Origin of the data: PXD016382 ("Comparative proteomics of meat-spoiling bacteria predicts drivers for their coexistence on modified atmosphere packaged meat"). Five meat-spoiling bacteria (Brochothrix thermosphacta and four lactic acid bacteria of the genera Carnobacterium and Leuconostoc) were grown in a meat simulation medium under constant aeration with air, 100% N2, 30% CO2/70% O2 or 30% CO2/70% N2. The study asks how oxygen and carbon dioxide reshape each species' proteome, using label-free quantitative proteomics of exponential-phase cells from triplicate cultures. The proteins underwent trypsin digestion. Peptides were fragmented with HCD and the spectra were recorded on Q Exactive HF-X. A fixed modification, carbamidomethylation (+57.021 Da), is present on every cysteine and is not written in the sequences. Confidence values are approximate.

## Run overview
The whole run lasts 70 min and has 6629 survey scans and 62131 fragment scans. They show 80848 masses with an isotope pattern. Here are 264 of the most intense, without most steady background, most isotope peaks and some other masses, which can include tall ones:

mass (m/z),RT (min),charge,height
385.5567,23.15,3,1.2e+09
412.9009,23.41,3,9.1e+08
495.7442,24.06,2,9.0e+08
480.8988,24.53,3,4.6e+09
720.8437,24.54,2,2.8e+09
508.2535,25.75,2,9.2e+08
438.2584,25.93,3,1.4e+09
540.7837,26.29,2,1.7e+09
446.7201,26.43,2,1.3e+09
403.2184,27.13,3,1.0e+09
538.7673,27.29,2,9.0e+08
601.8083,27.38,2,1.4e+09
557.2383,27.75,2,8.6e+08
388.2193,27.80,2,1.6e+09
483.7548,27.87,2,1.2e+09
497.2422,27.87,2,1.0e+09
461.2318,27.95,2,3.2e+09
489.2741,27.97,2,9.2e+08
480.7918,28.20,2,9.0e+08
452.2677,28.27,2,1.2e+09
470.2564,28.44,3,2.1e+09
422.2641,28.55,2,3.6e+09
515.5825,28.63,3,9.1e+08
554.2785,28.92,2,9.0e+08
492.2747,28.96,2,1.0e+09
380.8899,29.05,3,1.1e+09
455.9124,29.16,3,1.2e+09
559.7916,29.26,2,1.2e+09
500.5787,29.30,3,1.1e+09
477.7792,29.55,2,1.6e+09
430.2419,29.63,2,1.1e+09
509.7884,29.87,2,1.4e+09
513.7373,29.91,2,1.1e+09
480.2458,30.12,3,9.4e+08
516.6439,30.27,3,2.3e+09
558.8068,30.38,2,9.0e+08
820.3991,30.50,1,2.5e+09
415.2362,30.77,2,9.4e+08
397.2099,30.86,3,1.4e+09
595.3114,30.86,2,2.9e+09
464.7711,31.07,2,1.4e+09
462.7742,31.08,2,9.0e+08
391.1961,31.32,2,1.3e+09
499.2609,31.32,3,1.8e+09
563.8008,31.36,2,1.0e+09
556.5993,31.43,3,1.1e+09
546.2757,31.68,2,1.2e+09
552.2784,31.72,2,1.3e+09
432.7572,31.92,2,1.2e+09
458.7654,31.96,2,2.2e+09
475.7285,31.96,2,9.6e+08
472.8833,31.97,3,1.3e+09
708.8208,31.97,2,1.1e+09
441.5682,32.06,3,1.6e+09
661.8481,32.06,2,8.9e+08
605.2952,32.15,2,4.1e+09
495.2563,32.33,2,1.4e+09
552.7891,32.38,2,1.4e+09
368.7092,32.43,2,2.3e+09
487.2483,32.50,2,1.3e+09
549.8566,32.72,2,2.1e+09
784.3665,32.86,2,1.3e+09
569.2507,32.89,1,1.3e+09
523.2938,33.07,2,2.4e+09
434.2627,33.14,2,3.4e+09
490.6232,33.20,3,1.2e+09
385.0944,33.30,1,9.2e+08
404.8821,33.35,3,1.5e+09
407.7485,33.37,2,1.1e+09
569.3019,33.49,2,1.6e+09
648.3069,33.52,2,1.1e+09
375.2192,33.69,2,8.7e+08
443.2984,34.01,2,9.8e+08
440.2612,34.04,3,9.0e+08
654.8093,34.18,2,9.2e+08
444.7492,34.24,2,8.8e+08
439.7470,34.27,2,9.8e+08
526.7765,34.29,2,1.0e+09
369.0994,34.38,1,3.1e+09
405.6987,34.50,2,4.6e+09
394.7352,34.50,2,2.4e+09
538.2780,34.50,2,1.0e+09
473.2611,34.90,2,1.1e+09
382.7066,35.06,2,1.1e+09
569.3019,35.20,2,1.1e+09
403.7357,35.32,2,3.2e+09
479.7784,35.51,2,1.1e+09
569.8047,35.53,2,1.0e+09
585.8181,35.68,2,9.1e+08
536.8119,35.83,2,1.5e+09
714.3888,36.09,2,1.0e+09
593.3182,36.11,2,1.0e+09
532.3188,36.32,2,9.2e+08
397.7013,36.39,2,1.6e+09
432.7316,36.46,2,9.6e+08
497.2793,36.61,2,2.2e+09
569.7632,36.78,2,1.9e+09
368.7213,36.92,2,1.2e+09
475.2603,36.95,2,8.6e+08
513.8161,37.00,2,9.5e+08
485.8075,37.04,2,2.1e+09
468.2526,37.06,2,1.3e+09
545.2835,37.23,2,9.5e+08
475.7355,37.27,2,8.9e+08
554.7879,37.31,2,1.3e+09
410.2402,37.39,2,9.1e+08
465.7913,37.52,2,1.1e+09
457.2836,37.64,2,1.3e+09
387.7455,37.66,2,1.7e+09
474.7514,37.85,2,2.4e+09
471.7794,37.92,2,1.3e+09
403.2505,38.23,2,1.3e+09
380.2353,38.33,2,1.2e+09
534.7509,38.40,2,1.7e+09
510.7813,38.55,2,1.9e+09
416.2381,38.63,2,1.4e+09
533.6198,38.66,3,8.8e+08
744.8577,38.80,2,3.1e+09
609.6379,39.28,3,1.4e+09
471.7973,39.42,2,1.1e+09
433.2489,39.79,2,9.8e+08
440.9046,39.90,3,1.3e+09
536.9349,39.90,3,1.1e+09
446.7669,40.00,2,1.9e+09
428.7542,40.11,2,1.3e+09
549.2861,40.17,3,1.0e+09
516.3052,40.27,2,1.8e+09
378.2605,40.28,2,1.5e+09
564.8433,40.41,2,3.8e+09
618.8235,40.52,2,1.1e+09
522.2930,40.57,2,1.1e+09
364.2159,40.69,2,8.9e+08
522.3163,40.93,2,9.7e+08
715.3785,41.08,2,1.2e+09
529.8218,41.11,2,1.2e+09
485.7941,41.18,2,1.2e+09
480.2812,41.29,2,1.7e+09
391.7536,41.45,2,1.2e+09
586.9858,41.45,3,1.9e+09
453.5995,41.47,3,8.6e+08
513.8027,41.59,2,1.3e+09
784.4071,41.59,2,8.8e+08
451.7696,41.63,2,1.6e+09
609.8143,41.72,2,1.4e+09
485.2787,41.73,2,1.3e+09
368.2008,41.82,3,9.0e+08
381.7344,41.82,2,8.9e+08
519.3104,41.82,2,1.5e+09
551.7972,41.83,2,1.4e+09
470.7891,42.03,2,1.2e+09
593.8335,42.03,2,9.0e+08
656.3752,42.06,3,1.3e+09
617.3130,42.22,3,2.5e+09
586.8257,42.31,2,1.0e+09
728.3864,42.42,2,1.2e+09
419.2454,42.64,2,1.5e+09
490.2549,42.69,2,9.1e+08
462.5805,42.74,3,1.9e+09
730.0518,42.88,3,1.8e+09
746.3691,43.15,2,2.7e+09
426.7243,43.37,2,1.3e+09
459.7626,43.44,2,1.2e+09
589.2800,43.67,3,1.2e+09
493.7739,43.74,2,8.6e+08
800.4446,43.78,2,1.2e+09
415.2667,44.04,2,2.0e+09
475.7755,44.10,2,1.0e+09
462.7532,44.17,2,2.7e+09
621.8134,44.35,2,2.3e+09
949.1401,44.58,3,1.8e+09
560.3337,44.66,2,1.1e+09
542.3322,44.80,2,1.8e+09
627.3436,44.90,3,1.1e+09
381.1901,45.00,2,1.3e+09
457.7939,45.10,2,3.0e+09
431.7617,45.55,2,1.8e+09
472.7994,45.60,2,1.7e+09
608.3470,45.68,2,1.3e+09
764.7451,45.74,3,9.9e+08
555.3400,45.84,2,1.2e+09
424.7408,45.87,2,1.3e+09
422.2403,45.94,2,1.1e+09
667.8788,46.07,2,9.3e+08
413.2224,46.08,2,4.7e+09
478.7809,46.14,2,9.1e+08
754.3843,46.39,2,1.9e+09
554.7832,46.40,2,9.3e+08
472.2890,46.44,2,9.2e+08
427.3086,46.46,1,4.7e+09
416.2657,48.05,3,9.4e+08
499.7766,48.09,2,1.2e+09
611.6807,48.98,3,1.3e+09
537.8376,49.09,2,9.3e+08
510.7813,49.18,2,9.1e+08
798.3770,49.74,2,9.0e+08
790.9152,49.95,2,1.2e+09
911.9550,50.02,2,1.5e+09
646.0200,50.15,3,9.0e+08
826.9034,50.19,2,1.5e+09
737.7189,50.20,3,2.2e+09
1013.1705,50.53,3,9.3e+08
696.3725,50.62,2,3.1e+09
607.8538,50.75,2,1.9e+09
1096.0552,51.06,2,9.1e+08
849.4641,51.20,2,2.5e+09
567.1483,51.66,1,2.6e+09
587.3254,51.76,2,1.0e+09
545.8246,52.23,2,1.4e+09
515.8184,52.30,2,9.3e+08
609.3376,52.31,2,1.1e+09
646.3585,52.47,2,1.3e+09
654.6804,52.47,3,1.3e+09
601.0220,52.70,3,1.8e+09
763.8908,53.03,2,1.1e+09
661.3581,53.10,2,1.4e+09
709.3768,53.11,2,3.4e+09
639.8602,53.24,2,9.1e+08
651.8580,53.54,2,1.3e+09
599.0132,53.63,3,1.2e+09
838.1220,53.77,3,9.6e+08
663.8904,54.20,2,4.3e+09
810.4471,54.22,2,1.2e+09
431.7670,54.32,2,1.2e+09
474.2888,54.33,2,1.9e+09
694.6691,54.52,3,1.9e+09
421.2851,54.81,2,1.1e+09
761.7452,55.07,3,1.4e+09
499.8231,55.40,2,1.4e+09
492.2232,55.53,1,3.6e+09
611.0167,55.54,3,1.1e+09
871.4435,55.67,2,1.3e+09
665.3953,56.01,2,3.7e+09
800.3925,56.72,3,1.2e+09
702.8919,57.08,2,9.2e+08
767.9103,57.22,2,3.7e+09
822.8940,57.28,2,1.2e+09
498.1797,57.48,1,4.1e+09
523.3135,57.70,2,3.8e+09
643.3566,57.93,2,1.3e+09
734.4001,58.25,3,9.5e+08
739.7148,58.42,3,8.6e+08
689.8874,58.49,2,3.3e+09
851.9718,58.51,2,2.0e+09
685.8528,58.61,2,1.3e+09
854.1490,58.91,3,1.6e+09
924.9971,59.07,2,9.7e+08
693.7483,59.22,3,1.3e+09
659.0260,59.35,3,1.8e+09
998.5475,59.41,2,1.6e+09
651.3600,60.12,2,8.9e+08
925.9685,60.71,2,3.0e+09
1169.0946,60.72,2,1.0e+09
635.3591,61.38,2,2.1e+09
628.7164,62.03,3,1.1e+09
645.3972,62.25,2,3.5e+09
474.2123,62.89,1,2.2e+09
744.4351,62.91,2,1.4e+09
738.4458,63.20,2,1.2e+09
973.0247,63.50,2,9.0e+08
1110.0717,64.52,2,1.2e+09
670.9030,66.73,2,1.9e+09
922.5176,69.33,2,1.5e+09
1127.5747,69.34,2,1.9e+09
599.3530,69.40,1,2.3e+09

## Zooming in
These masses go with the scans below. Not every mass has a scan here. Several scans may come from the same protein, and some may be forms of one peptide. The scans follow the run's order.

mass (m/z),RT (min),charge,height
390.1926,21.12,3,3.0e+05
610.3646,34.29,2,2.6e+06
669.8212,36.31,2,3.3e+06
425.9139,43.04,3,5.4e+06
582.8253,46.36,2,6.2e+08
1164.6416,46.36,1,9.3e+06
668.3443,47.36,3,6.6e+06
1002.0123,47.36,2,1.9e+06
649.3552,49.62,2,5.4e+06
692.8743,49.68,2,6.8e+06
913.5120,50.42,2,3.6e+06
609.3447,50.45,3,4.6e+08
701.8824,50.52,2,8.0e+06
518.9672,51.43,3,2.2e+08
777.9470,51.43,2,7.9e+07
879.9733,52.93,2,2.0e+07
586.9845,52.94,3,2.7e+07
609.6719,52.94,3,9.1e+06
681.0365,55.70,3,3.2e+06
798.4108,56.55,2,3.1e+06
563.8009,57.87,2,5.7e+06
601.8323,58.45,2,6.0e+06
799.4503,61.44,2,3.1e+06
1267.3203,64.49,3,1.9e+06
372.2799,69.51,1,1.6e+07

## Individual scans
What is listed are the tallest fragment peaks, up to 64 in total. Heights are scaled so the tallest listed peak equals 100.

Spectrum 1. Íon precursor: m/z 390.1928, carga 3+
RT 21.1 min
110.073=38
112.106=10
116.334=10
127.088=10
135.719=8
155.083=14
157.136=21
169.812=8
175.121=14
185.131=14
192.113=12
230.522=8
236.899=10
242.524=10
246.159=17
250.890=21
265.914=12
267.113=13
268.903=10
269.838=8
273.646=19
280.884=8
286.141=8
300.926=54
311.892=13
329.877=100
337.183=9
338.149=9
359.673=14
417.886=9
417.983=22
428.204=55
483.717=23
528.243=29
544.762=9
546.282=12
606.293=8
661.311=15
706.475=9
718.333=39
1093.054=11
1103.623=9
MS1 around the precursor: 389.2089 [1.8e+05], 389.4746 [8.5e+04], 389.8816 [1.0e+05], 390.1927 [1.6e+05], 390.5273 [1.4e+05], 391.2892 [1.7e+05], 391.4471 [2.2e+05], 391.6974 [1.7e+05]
Identified fragments:
y7(2+): 428.20
y6: 718.33
Imm-H: 110.07
y9(2+): 528.24
y8-18(2+): 483.72
a2: 157.14
y4(2+): 273.65
y2: 246.16
y5: 661.31
y6(2+): 359.67
b2: 185.13
y1: 175.12
int(EH): 267.11
y3(2+): 192.11
y4: 546.28
int(AEH): 338.15
Hits:
  LAEHGDYHAR [0.99]
From: ATP-dependent 6-phosphofructokinase (pfkA, A0AAW9JY02)

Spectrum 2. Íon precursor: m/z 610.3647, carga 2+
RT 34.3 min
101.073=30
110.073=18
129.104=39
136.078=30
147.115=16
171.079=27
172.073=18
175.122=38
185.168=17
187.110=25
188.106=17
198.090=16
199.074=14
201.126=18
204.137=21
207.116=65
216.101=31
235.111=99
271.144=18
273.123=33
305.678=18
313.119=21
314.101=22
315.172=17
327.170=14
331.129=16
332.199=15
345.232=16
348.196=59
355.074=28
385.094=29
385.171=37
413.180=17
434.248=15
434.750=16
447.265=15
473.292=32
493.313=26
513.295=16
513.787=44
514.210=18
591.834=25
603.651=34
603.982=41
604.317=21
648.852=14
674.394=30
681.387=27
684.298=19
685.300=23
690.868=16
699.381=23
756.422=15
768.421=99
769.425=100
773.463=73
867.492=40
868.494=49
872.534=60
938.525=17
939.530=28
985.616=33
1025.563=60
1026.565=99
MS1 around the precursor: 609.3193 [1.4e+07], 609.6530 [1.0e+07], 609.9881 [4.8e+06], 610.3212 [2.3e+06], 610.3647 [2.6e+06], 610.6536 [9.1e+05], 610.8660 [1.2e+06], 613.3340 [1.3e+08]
Identified fragments:
b2: 235.11
y7: 773.46
a2: 207.12
y8: 872.53
b3: 348.20
y1-18: 129.10
y9: 985.62
y6: 674.39
Imm-Y: 136.08
y9(2+): 493.31
y1: 147.12
b4: 447.27
Hits:
  AYLVVNSPTKK [0.99]
From: DUF4865 family protein (RAK27_02140, A0AAW9K211)

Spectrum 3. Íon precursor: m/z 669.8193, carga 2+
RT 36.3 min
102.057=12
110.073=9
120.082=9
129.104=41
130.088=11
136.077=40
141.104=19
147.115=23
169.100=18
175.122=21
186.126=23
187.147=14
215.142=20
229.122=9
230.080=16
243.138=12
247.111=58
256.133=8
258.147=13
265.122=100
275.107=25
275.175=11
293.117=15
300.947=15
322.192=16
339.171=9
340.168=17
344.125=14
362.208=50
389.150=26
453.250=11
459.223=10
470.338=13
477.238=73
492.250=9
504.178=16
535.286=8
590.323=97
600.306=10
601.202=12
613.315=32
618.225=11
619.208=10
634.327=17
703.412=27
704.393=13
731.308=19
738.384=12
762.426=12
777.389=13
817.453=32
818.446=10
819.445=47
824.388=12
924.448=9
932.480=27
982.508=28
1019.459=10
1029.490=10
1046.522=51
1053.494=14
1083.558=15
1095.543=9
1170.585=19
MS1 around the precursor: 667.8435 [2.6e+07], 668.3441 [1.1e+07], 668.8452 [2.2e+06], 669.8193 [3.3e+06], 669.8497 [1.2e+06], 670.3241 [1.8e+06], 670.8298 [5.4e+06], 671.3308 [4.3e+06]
Identified fragments:
a2: 265.12
y5: 590.32
y4: 477.24
y9: 1046.52
y3: 362.21
y1-18: 129.10
Imm-Y: 136.08
y7: 817.45
y8: 932.48
y6: 703.41
b3-18: 389.15
b2-18: 275.11
y1: 147.12
b6-18: 731.31
b4-18: 504.18
int(ND): 230.08
b2: 293.12
int(NDN): 344.13
y2-17: 258.15
a1: 102.06
y2: 275.18
y1-17: 130.09
b5-18: 618.23
y4-18: 459.22
b5-17: 619.21
y9-17: 1029.49
int(ID): 229.12
Hits:
  EYNDNIIDSQK [0.99]
From: ABC transporter substrate-binding protein (RAK27_04565, A0AAW9JMV5)

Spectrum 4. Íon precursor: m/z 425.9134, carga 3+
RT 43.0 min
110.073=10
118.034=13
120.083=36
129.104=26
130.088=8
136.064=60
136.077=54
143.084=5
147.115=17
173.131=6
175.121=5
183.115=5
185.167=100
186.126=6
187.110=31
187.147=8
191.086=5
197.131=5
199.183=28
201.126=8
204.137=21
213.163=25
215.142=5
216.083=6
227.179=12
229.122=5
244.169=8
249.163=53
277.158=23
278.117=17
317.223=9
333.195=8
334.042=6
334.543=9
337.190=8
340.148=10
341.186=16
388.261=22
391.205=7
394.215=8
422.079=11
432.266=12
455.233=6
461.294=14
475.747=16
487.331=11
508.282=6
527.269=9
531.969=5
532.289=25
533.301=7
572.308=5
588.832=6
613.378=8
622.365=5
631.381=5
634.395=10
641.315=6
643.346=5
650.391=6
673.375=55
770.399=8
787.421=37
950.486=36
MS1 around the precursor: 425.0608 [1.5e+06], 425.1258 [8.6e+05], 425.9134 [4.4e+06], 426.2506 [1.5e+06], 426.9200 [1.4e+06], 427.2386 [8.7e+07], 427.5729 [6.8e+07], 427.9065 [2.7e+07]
Identified fragments:
a2: 185.17
y5: 673.38
Imm-Y: 136.08
int(IY-28): 249.16
y6: 787.42
y7: 950.49
int(II-28): 199.18
y1-18: 129.10
b2: 213.16
y8(2+): 532.29
int(IY): 277.16
int(YN): 278.12
y1: 147.12
int(PDK): 341.19
y7(2+): 475.75
y3: 461.29
int(II): 227.18
int(PDKW): 527.27
y1-17: 130.09
y6-17: 770.40
y2: 333.20
y6(2+): 394.22
y5(2+): 337.19
int(IYN): 391.21
y9(2+): 588.83
int(NPDK): 455.23
Hits:
  VIIYNPDKWK [0.99]
From: DUF4865 family protein (RAK27_02140, A0AAW9K211)

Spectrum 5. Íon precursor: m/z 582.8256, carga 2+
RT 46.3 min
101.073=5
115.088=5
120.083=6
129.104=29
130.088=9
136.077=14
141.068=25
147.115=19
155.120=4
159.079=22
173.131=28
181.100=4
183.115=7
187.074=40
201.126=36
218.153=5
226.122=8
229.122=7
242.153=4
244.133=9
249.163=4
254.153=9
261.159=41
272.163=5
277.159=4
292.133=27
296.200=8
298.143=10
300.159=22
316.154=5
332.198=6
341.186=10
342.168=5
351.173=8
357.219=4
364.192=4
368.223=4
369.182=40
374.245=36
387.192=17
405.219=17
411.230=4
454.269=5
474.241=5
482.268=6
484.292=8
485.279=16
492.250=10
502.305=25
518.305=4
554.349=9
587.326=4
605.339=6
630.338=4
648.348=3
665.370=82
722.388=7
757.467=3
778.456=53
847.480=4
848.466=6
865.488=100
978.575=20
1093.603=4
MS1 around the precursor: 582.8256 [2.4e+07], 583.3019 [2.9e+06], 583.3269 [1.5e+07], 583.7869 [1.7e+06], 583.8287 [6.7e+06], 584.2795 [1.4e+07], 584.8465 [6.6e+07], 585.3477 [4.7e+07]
Identified fragments:
y7: 865.49
y5: 665.37
y6: 778.46
y2: 261.16
b2: 187.07
b4-18: 369.18
int(LS): 201.13
y3: 374.25
y1-18: 129.10
int(LS-28): 173.13
int(YQ): 292.13
y4: 502.31
b3: 300.16
a2: 159.08
y8: 978.58
y1: 147.12
b4: 387.19
int(LYQ): 405.22
y4-17: 485.28
Imm-Y: 136.08
int(SLYQ): 492.25
int(DLS-18): 298.14
y1-17: 130.09
y2-17: 244.13
y4-18: 484.29
int(DL): 229.12
int(LS-18): 183.12
y7-17: 848.47
b5-18: 482.27
int(DLS): 316.15
a3: 272.16
Imm-Q: 101.07
int(QL): 242.15
int(LY-28): 249.16
int(SLY): 364.19
y7-18: 847.48
int(LY): 277.16
y9: 1093.60
y3-17: 357.22
int(LYQL): 518.31
y5-17: 648.35
Hits:
  ADLSLYQLNK [0.99]
From: ATP-dependent 6-phosphofructokinase (pfkA, A0AAW9JY02)

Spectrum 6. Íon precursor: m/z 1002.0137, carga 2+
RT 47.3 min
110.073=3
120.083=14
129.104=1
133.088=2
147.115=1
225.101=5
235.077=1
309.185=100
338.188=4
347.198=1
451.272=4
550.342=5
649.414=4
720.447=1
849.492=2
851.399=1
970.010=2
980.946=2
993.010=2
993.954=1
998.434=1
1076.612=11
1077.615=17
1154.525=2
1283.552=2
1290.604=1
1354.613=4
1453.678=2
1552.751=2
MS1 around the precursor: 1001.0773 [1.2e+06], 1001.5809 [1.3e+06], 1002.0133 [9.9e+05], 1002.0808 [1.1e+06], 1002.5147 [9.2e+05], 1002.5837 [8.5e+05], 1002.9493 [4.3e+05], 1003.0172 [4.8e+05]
Identified fragments:
Imm-F: 120.08
b5: 550.34
b2: 225.10
b4: 451.27
b6: 649.41
y13: 1354.61
b3: 338.19
Imm-H: 110.07
y11: 1154.53
y15: 1552.75
y14: 1453.68
precursor-18(2+): 993.01
precursor-64(2+): 970.01
b8: 849.49
y8: 851.40
b7: 720.45
y13-64: 1290.60
y9: 998.43
y3: 347.20
y1: 147.12
y1-18: 129.10
Hits:
  HSLIVVAEGVM(+15.99)GGNEFAEK [0.99]
From: ATP-dependent 6-phosphofructokinase (pfkA, A0AAW9JY02)

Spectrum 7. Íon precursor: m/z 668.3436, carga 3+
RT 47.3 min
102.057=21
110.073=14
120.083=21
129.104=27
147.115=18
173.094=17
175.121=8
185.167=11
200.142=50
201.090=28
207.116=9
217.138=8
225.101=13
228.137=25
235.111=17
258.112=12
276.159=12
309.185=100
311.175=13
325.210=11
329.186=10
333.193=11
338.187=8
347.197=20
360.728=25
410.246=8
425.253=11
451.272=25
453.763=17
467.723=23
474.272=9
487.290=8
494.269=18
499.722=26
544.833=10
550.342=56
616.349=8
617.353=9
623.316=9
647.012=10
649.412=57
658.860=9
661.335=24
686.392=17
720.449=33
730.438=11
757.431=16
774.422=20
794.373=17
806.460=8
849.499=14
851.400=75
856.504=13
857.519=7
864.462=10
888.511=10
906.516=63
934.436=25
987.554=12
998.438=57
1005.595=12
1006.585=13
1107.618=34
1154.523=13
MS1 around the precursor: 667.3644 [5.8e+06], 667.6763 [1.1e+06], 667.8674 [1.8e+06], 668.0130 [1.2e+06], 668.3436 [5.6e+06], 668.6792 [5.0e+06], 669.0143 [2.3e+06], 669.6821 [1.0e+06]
The same neutral mass as scan 6, in a different charge state and at about the same time. Recurring here: that scan's b6, b7, b8, y1, y3, y8, y9 and y11.
Identified fragments:
y8: 851.40
b9: 906.52
y9: 998.44
b6: 649.41
b5: 550.34
b7: 720.45
int(AE): 201.09
y1-18: 129.10
y9(2+): 499.72
y9-64: 934.44
b4: 451.27
b7(2+): 360.73
y9-64(2+): 467.72
Imm-F: 120.08
Imm-E: 102.06
y3: 347.20
y4: 494.27
y1: 147.12
b9(2+): 453.76
int(AE-28): 173.09
y7: 794.37
Imm-H: 110.07
b8: 849.50
b2: 225.10
y11: 1154.52
b10: 1005.60
y2: 276.16
int(AEG): 258.11
b8(2+): 425.25
b6(2+): 325.21
y3-18: 329.19
precursor-64(3+): 647.01
b9-18: 888.51
y5: 623.32
b3: 338.19
Hits:
  HSLIVVAEGVM(+15.99)GGNEFAEK [0.99]
From: ATP-dependent 6-phosphofructokinase (pfkA, A0AAW9JY02)

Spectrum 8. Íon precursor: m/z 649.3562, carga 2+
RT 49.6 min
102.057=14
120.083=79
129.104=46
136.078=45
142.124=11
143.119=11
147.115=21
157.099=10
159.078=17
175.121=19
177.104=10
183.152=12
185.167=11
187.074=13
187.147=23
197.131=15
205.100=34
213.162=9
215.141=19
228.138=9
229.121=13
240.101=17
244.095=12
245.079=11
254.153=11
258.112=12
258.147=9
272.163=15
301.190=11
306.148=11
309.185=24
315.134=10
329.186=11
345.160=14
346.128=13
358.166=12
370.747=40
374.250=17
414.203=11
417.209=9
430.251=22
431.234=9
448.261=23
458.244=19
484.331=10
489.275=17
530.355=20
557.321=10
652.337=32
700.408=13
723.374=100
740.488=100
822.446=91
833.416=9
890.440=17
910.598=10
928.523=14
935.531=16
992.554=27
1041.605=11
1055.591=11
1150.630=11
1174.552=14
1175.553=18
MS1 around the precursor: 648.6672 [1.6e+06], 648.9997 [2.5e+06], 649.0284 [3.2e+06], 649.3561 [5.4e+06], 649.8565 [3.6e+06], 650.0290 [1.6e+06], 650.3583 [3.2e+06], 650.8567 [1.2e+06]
Identified fragments:
y6: 723.37
y7: 822.45
Imm-F: 120.08
y1-18: 129.10
Imm-Y: 136.08
b2: 205.10
y5: 652.34
y9: 992.55
y1: 147.12
b5-18: 458.24
y4: 489.28
y8: 935.53
int(TGL): 272.16
b4-18: 345.16
y11: 1150.63
b3: 306.15
int(TGL-18): 254.15
int(GTGL): 329.19
a2: 177.10
b6-18: 557.32
Hits:
  FGTGLVAYDNLK [0.90]
From: ABC transporter substrate-binding protein (RAK27_04565, A0AAW9JMV5)

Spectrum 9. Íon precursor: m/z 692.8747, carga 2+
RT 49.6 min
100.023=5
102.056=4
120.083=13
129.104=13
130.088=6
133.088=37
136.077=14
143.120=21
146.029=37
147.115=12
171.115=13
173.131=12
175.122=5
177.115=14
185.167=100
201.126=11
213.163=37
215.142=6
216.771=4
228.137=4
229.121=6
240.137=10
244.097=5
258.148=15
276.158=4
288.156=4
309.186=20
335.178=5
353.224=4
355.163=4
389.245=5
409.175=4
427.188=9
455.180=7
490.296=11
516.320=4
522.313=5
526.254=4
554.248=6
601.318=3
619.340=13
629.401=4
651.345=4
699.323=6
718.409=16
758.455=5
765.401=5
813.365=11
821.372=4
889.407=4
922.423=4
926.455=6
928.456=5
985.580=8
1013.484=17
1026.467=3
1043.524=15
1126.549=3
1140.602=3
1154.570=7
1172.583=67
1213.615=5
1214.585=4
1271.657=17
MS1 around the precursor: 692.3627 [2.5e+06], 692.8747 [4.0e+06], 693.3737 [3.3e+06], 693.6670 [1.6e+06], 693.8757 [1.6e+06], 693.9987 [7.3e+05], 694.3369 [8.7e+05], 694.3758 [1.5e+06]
Identified fragments:
a2: 185.17
y10: 1172.58
b2: 213.16
y11: 1271.66
y6: 718.41
y2-18: 258.15
y1-18: 129.10
y5: 619.34
y1: 147.12
y4: 490.30
int(VE-28): 201.13
y10-18: 1154.57
y1-17: 130.09
b5: 554.25
int(TL): 215.14
int(VE): 229.12
y3: 389.25
Imm-E: 102.06
y2: 276.16
a5: 526.25
y5-18: 601.32
Hits:
  IVEN(-17.03)DIVETLEK [0.70]
From: ATP-dependent 6-phosphofructokinase (pfkA, A0AAW9JY02), if the peptide is right

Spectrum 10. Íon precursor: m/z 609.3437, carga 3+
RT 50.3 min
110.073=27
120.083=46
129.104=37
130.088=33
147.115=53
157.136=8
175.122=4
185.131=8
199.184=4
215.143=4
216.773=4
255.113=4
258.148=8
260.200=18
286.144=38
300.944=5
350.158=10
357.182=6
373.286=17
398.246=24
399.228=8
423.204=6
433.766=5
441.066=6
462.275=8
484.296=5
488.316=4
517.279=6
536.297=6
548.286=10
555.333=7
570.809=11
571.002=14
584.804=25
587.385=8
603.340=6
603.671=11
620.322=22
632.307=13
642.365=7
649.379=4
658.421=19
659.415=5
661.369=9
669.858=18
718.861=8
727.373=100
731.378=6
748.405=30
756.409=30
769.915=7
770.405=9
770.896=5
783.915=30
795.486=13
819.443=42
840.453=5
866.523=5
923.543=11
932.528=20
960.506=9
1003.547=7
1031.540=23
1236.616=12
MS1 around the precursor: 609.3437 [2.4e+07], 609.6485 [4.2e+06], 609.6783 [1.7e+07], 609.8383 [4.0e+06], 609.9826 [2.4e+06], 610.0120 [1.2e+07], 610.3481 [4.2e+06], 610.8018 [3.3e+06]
Identified fragments:
b14(2+): 727.37
y1: 147.12
Imm-F: 120.08
int(AVD): 286.14
y1-18: 129.10
y1-17: 130.09
b7: 756.41
b15(2+): 783.92
Imm-H: 110.07
b11(2+): 584.80
y7(2+): 398.25
b10: 1031.54
b12(2+): 620.32
y6: 658.42
y2: 260.20
b13(2+): 669.86
y3: 373.29
y16(3+): 571.00
y7: 795.49
precursor-17(3+): 603.67
y9: 923.54
b9: 960.51
y5: 587.39
y9(2+): 462.28
b14-17(2+): 718.86
int(AVDL): 399.23
b6: 642.37
a10: 1003.55
b5: 555.33
int(HAVD): 423.20
precursor-18(3+): 603.34
b16(2+): 840.45
b4: 484.30
y8(2+): 433.77
y8: 866.52
y4: 488.32
b2-17: 255.11
Hits:
  DRVLASNFGAHAVDLLK [0.99]
From: ATP-dependent 6-phosphofructokinase (pfkA, A0AAW9JY02)
Apparently also in the isolation window: IADYKPFNFVDGEGVR/3 at m/z 609.65, with y1 175.12, b2 185.13, y5 517.28, y6 632.31, y7 731.38, y11 1236.62

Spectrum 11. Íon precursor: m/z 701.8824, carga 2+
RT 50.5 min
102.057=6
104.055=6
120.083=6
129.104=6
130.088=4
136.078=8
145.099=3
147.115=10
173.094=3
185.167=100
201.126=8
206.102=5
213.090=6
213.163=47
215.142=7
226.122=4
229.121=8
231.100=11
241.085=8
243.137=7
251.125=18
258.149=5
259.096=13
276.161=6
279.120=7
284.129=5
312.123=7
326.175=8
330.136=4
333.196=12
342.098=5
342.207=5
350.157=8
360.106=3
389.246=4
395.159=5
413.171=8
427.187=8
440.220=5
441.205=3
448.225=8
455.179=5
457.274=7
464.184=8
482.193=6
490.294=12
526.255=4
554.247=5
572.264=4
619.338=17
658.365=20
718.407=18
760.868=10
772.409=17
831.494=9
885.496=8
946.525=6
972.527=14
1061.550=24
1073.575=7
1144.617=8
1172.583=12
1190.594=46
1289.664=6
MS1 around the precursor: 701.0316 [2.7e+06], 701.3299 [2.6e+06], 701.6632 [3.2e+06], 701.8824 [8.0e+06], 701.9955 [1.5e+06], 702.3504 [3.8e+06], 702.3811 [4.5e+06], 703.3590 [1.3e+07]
Identified fragments:
a2: 185.17
b2: 213.16
y10: 1190.59
y9: 1061.55
y6: 718.41
y5: 619.34
y4: 490.29
y10-18: 1172.58
int(ET): 231.10
y1: 147.12
y7: 831.49
int(VE): 229.12
int(VE-28): 201.13
int(TL): 215.14
int(LE): 243.14
y1-18: 129.10
y11: 1289.66
Imm-E: 102.06
y2: 276.16
int(ET-18): 213.09
y8: 946.53
int(EN(+0.98)D-18): 342.10
b3: 342.21
b5-18: 554.25
y2-18: 258.15
y1-17: 130.09
y3: 389.25
b5: 572.26
int(EN(+0.98)D): 360.11
Hits:
  IVEN(+0.98)DIVETLEK [0.99]
From: ATP-dependent 6-phosphofructokinase (pfkA, A0AAW9JY02)

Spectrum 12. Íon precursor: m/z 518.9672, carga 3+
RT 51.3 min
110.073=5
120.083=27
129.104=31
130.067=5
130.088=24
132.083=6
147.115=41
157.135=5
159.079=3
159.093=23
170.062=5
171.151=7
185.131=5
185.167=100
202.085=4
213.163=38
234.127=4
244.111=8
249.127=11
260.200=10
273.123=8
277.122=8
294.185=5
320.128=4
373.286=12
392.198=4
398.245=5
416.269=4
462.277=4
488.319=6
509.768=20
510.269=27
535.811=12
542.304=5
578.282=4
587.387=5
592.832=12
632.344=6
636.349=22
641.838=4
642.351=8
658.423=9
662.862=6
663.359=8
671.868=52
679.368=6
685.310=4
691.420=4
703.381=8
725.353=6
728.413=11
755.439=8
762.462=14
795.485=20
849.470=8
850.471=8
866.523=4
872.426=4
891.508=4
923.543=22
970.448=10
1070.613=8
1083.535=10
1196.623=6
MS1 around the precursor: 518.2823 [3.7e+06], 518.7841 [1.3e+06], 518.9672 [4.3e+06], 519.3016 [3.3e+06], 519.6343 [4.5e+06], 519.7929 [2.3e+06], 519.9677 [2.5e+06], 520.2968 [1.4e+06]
Relative to scan 10, this peptide measures about 271.13 Da lighter. Recurring here: that scan's y4, y5, y6, y7, y7(2+), y8, y9 and y9(2+). Shifted by that mass: scan 10's b4 to 213.16 (b2 here).
Identified fragments:
a2: 185.17
y13(2+): 671.87
y1: 147.12
b2: 213.16
y1-18: 129.10
Imm-F: 120.08
y1-17: 130.09
y12(2+): 636.35
y9: 923.54
y7: 795.49
y3: 373.29
y10(2+): 535.81
y11(2+): 592.83
y14(2+): 728.41
y2: 260.20
y6: 658.42
int(ASN): 273.12
y10: 1070.61
y13-17(2+): 663.36
y4: 488.32
y13-18(2+): 662.86
b6: 632.34
y7(2+): 398.25
int(LA-28): 157.14
int(LA): 185.13
Imm-H: 110.07
y5: 587.39
int(SN): 202.09
y8: 866.52
y9(2+): 462.28
int(AS): 159.08
Hits:
  VLASNFGAHAVDLLK [0.99]
From: ATP-dependent 6-phosphofructokinase (pfkA, A0AAW9JY02)
Apparently also in the isolation window: KGDLDILVATDVAAR/3 at m/z 519.63, with y4 416.27, b6 642.35, y7 703.38, b7 755.44

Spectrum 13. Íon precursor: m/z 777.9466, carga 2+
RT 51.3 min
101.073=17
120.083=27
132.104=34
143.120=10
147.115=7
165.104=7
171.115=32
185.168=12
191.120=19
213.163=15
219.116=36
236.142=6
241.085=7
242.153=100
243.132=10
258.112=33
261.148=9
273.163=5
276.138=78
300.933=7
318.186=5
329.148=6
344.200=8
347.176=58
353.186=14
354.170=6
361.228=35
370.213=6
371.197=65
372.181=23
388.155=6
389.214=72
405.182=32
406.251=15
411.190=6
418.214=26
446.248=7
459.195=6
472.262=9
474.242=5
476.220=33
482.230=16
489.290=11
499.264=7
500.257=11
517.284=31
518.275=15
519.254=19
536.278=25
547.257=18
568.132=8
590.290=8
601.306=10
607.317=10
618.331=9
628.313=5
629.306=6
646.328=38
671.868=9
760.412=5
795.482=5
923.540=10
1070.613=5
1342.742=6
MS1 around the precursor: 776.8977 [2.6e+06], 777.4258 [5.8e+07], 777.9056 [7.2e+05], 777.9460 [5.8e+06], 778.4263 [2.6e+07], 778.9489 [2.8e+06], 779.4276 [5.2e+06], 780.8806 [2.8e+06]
Same neutral mass as scan 12, at another charge and at about the same time. Shared peaks include scan 12's b2, y1, y7, y9, y10 and y13(2+).
Identified fragments:
Imm-F: 120.08
b2: 213.16
a2: 185.17
y9: 923.54
y13(2+): 671.87
y1: 147.12
y10: 1070.61
b8: 760.41
y7: 795.48
Hits:
  VLASNFGAHAVDLLK [0.90]
From: ATP-dependent 6-phosphofructokinase (pfkA, A0AAW9JY02)

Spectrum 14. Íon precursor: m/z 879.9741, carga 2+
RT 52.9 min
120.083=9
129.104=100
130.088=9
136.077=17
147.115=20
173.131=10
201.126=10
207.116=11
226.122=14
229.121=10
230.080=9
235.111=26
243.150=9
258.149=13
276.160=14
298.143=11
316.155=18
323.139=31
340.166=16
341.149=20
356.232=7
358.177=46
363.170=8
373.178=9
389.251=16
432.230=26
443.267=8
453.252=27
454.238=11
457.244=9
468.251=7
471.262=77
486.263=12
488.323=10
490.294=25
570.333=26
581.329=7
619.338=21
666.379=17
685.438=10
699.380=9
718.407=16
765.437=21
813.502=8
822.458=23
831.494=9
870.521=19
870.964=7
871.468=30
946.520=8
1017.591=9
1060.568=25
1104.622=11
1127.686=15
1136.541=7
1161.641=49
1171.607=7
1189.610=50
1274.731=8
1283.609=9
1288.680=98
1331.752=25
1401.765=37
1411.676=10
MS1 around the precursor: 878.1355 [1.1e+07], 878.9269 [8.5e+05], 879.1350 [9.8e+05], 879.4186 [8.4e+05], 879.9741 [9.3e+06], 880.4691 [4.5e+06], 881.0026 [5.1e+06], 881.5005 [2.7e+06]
Against scan 11, the neutral mass is about 356.18 Da heavier. Shared peaks include scan 11's y1, y2, y4, y5, y6, y7 and y8.
Identified fragments:
y1-18: 129.10
y11: 1288.68
b4: 471.26
y10: 1189.61
b3: 358.18
y12: 1401.77
b4-18: 453.25
b5: 570.33
y9: 1060.57
y4: 490.29
y14(2+): 822.46
y13(2+): 765.44
y5: 619.34
y1: 147.12
b3-17: 341.15
b3-18: 340.17
y6: 718.41
y2: 276.16
y2-18: 258.15
b4-17: 454.24
int(VE-28): 201.13
int(VE): 229.12
y7: 831.49
b6: 699.38
b2: 230.08
y1-17: 130.09
int(NK): 243.15
y8: 946.52
a4: 443.27
precursor-18(2+): 870.96
y10-18: 1171.61
int(NKI): 356.23
Hits:
  DNKIVENDIVETLEK [0.99]
From: ATP-dependent 6-phosphofructokinase (pfkA, A0AAW9JY02)

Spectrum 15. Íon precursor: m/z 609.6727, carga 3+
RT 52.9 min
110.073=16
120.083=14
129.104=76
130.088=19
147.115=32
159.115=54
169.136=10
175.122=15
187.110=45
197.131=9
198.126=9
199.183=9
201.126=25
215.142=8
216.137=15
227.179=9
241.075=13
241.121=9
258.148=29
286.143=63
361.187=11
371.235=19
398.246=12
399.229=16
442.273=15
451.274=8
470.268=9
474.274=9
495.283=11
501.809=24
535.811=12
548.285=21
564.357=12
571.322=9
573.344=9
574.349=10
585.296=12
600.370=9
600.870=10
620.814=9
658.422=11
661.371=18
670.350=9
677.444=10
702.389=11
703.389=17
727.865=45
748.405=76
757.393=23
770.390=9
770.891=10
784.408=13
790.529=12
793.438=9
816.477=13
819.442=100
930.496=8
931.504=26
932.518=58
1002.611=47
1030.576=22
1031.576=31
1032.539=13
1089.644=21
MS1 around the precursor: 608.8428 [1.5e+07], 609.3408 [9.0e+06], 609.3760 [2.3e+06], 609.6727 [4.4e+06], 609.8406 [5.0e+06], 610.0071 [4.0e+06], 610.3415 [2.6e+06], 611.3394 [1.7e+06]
Compared with scan 10, the neutral mass is about 0.99 Da heavier. The peaks in common include scan 10's y1, y6 and y7(2+). Shifted by that mass, divided by the ion's charge: that scan's b7 to 757.39, b11(2+) to 585.30, b12(2+) to 620.81, b13(2+) to 670.35, b14(2+) to 727.87.
Identified fragments:
y1-18: 129.10
b14(2+): 727.87
y1: 147.12
b7: 757.39
y1-17: 130.09
Imm-H: 110.07
Imm-F: 120.08
b15(2+): 784.41
y10(2+): 535.81
b11(2+): 585.30
y7(2+): 398.25
y6: 658.42
b12(2+): 620.81
b13(2+): 670.35
Hits:
  DRVLASN(+0.98)FGAHAVDLLK [0.95]
From: ATP-dependent 6-phosphofructokinase (pfkA, A0AAW9JY02)

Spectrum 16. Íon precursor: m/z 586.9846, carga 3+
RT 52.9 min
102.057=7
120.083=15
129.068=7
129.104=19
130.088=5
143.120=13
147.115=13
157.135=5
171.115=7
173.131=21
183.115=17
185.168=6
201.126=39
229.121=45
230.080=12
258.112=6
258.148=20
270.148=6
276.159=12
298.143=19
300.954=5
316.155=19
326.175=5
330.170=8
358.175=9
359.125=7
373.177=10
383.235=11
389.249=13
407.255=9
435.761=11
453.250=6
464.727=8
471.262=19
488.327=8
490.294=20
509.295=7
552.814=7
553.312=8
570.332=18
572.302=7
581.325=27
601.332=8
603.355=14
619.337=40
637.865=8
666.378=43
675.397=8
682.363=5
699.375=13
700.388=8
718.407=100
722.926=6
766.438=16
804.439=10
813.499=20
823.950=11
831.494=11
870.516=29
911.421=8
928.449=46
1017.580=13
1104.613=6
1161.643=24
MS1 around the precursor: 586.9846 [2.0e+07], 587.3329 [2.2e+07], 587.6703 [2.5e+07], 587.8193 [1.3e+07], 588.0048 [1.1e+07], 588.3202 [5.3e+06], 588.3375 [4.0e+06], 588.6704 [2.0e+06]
The same neutral mass as scan 14, in a different charge state and at about the same time. Shared peaks include that scan's b5, b6, y1, y2, y4, y5, y6 and y7.
Identified fragments:
y6: 718.41
b8: 928.45
y5: 619.34
y4: 490.29
y2-18: 258.15
y1-18: 129.10
b4: 471.26
b5: 570.33
b6: 699.38
y1: 147.12
y2: 276.16
b2: 230.08
y7: 831.49
b3: 358.18
b8-17: 911.42
y5-18: 601.33
int(VET): 330.17
b8(2+): 464.73
int(END): 359.13
Imm-E: 102.06
b4-18: 453.25
y1-17: 130.09
Hits:
  DNKIVENDIVETLEK [0.99]
From: ATP-dependent 6-phosphofructokinase (pfkA, A0AAW9JY02)
Apparently also in the isolation window: LDSIGIGSFGPIDVNKK/3 at m/z 587.33, with b2 229.12, b3 316.16, y4 488.33, y5 603.36, y7 813.50, y8 870.52, y9 1017.58, y10 1104.61, y11 1161.64

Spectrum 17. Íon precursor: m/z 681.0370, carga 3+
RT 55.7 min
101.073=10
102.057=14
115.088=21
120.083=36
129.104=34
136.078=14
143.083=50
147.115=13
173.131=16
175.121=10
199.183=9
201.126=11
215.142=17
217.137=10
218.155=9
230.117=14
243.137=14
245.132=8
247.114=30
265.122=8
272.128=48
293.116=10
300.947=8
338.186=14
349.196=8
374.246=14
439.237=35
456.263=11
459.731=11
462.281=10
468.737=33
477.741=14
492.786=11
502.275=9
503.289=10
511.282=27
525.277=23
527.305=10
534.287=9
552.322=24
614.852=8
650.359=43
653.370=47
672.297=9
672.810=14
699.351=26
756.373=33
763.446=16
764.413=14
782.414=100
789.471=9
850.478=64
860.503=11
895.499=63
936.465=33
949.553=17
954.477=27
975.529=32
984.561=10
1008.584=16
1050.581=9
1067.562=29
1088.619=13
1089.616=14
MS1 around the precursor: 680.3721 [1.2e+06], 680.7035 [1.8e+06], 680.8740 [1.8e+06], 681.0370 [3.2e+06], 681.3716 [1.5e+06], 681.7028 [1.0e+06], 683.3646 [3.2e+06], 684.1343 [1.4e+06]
Identified fragments:
y8: 850.48
y6: 650.36
Imm-F: 120.08
y1-18: 129.10
y9: 949.55
y7: 763.45
Imm-E: 102.06
y4: 374.25
y1: 147.12
Imm-Q: 101.07
y5: 503.29
Hits:
  LKDVGFDQSTVSIFEGGLK isolated at M+1 [0.90]
From: ABC transporter substrate-binding protein (RAK27_04565, A0AAW9JMV5)

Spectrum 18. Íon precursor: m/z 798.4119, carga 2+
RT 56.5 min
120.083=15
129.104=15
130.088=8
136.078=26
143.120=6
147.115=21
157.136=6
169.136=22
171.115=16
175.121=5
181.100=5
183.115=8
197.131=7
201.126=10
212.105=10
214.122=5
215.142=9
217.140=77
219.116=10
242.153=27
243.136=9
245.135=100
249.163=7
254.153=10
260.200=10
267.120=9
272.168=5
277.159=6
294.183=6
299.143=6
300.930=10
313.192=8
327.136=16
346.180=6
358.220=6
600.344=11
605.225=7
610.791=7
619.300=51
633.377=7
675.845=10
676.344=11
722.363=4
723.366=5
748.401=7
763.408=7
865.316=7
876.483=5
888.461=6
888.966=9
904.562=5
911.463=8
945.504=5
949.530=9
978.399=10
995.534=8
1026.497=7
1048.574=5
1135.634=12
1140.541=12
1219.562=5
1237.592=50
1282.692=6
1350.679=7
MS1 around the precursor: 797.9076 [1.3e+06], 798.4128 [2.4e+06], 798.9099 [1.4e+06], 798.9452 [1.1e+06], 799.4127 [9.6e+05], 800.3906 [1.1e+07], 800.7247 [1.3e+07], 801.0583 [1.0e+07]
Identified fragments:
b2: 245.14
a2: 217.14
y10(2+): 619.30
y10: 1237.59
Imm-Y: 136.08
y1: 147.12
int(PND): 327.14
y1-18: 129.10
y9: 1140.54
y11(2+)+i: 676.34
int(PN): 212.11
y2: 260.20
y11(2+): 675.85
int(EI-28): 215.14
int(EI): 243.14
y1-17: 130.09
y7: 911.46
y8: 1026.50
int(PNDYD): 605.23
y6: 748.40
y10-17(2+): 610.79
y5: 633.38
y11: 1350.68
b3: 358.22
Hits:
  IMLPNDYDMEIIK isolated at M+1 [0.99]
From: DUF4865 family protein (RAK27_02140, A0AAW9K211)

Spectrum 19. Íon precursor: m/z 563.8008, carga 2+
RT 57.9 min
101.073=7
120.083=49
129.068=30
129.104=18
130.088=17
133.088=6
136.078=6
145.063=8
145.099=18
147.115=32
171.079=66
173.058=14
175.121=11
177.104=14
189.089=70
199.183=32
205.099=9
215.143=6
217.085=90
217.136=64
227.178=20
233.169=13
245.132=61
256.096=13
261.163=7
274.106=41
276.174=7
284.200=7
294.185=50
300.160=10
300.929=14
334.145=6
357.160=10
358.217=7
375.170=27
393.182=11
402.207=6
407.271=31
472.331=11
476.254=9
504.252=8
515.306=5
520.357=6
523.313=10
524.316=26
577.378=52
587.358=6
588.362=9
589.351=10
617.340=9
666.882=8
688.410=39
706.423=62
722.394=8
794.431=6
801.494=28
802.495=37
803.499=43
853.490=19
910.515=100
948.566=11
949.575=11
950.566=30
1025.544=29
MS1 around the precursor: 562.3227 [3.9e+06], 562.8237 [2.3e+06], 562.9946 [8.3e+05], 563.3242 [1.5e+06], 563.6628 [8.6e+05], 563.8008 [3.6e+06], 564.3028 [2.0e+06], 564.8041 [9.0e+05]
Identified fragments:
y8: 910.52
b2: 217.09
a2: 189.09
y6: 706.42
y5: 577.38
y2: 294.19
Imm-F: 120.08
b3: 274.11
y6-18: 688.41
y1: 147.12
int(LL-28): 199.18
y3: 407.27
y9: 1025.54
int(LL): 227.18
y7: 853.49
y1-18: 129.10
y1-17: 130.09
int(GF-28): 177.10
int(DG): 173.06
int(LF-28): 233.17
b3-18: 256.10
int(EGL): 300.16
int(GF): 205.10
int(DG-28): 145.06
y2-18: 276.17
int(LF): 261.16
int(GLL): 284.20
y4: 520.36
int(GFE): 334.15
Hits:
  TDGFEGLLFK [0.99]
From: DUF4865 family protein (RAK27_02140, A0AAW9K211)

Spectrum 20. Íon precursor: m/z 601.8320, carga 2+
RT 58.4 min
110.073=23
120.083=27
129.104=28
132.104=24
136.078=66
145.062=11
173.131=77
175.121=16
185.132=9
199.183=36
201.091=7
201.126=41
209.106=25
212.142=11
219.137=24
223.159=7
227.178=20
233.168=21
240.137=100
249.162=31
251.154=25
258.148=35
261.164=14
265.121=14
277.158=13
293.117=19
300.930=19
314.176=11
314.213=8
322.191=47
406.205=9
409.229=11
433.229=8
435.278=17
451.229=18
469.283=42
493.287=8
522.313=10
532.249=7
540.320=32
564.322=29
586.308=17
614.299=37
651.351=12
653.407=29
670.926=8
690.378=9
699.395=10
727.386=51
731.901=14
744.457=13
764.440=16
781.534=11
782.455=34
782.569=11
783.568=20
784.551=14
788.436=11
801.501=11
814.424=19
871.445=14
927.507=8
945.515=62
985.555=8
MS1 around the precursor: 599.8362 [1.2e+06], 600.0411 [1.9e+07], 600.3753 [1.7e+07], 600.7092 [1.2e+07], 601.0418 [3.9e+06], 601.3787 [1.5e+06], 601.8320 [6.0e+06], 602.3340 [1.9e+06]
Identified fragments:
b3-18: 240.14
Imm-Y: 136.08
y8: 945.52
int(IAH): 322.19
y4: 469.28
y2-18: 201.13
b3: 258.15
y7: 782.46
y5: 540.32
int(IY-28): 249.16
y10-18(2+): 564.32
y6: 653.41
int(HL): 251.15
int(AH): 209.11
y1: 132.10
y2: 219.14
Imm-H: 110.07
int(YE): 293.12
int(IAHL): 435.28
y7-18: 764.44
b8: 871.45
int(YE-28): 265.12
int(IY): 277.16
b2: 145.06
int(EIA): 314.18
y5-18: 522.31
int(IYE): 406.21
int(IA): 185.13
y3-18: 314.21
y8-18: 927.51
b5-18: 532.25
int(HL-28): 223.16
Hits:
  GSIYEIAHLSL [0.99]
From: DUF4865 family protein (RAK27_02140, A0AAW9K211)

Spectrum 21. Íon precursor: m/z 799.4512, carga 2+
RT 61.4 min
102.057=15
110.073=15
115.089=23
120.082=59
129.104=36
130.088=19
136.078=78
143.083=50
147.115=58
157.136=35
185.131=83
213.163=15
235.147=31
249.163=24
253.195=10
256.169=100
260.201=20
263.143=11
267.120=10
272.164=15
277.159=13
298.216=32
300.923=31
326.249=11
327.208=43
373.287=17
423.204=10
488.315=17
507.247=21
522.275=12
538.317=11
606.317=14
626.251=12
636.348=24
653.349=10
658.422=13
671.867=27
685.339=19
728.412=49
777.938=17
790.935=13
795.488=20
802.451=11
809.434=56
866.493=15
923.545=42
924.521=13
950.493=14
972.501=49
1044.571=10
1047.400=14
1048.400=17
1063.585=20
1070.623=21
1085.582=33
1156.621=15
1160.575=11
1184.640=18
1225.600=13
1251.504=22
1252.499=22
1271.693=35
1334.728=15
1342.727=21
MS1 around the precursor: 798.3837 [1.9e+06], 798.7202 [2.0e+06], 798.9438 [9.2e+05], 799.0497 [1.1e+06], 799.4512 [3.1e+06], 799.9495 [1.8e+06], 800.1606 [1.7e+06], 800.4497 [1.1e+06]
Against scan 12, the neutral mass is about 43.01 Da heavier. Shared peaks include that scan's y4, y6, y7, y9, y10, y12(2+), y13(2+) and y14(2+). Moved by the same mass: scan 12's b2 to 256.17.
Identified fragments:
b2: 256.17
int(LA): 185.13
Imm-F: 120.08
y1: 147.12
b1: 143.08
y14(2+): 728.41
b3: 327.21
y9: 923.55
y1-18: 129.10
int(LA-28): 157.14
y12: 1271.69
y13(2+): 671.87
y12(2+): 636.35
a1: 115.09
y13: 1342.73
y10: 1070.62
y2: 260.20
y7: 795.49
y1-17: 130.09
y3: 373.29
y4: 488.32
int(LAS): 272.16
Imm-H: 110.07
b12: 1225.60
precursor-17(2+): 790.94
y6: 658.42
int(HAVD): 423.20
Hits:
  (+43.01)-VLASNFGAHAVDLLK [0.90]
From: ATP-dependent 6-phosphofructokinase (pfkA, A0AAW9JY02)

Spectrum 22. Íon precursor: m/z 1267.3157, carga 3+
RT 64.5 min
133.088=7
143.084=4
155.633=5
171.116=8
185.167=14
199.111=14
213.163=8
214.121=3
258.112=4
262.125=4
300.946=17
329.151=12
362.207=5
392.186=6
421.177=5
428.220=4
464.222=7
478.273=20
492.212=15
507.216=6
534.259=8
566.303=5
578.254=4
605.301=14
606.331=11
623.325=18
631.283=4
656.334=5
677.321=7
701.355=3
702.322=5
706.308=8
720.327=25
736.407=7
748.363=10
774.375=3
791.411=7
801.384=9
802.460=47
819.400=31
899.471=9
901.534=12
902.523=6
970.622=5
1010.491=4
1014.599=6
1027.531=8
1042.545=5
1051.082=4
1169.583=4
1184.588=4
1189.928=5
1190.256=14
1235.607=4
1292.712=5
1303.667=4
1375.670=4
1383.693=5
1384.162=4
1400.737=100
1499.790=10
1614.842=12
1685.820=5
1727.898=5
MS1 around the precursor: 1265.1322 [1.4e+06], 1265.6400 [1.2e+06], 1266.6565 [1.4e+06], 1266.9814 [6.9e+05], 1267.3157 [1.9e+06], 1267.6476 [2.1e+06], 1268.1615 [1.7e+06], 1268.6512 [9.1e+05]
Identified fragments: none made
Hits: not identified

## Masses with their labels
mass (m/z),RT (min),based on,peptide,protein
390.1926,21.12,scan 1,LAEHGDYHAR,pfkA
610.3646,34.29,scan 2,AYLVVNSPTKK,DUF4865 family protein (A0AAW9K211)
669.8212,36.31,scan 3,EYNDNIIDSQK,ABC transporter substrate-binding protein (A0AAW9JMV5)
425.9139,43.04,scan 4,VIIYNPDKWK,DUF4865 family protein (A0AAW9K211)
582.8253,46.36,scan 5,ADLSLYQLNK,pfkA
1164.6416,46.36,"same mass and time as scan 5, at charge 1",ADLSLYQLNK,pfkA
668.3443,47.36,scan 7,HSLIVVAEGVM(+15.99)GGNEFAEK,pfkA
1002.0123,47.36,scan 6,HSLIVVAEGVM(+15.99)GGNEFAEK,pfkA
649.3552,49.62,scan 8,FGTGLVAYDNLK,ABC transporter substrate-binding protein (A0AAW9JMV5)
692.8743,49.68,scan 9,IVEN(-17.03)DIVETLEK (uncertain),"pfkA, if the peptide is right"
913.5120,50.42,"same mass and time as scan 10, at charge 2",DRVLASNFGAHAVDLLK,pfkA
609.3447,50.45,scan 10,DRVLASNFGAHAVDLLK,pfkA
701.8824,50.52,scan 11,IVEN(+0.98)DIVETLEK,pfkA
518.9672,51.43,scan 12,VLASNFGAHAVDLLK,pfkA
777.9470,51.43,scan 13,VLASNFGAHAVDLLK,pfkA
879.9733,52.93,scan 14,DNKIVENDIVETLEK,pfkA
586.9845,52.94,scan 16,DNKIVENDIVETLEK,pfkA
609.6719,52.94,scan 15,DRVLASN(+0.98)FGAHAVDLLK,pfkA
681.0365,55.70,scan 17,LKDVGFDQSTVSIFEGGLK isolated at M+1,ABC transporter substrate-binding protein (A0AAW9JMV5)
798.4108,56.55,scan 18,IMLPNDYDMEIIK isolated at M+1,DUF4865 family protein (A0AAW9K211)
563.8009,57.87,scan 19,TDGFEGLLFK,DUF4865 family protein (A0AAW9K211)
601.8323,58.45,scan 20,GSIYEIAHLSL,DUF4865 family protein (A0AAW9K211)
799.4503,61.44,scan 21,(+43.01)-VLASNFGAHAVDLLK,pfkA
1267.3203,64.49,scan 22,unlabelled,-
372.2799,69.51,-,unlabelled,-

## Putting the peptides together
- Scans 1, 5, 6, 7, 10, 11, 12, 13, 14, 15, 16 and 21: 7 peptides of ATP-dependent 6-phosphofructokinase (pfkA, A0AAW9JY02). These scans cover residues 215-243, 260-276, 288-302 and 307-316 of its 320 residues. Scan 9 may belong here too.
- Scans 2, 4, 18, 19 and 20: 5 peptides of DUF4865 family protein (RAK27_02140, A0AAW9K211). These scans cover residues 8-20, 30-50, 134-143 and 161-171 of its 171 residues.
- Scans 3, 8 and 17: 3 peptides of ABC transporter substrate-binding protein (RAK27_04565, A0AAW9JMV5). These scans cover residues 165-175, 177-195 and 204-215 of its 311 residues.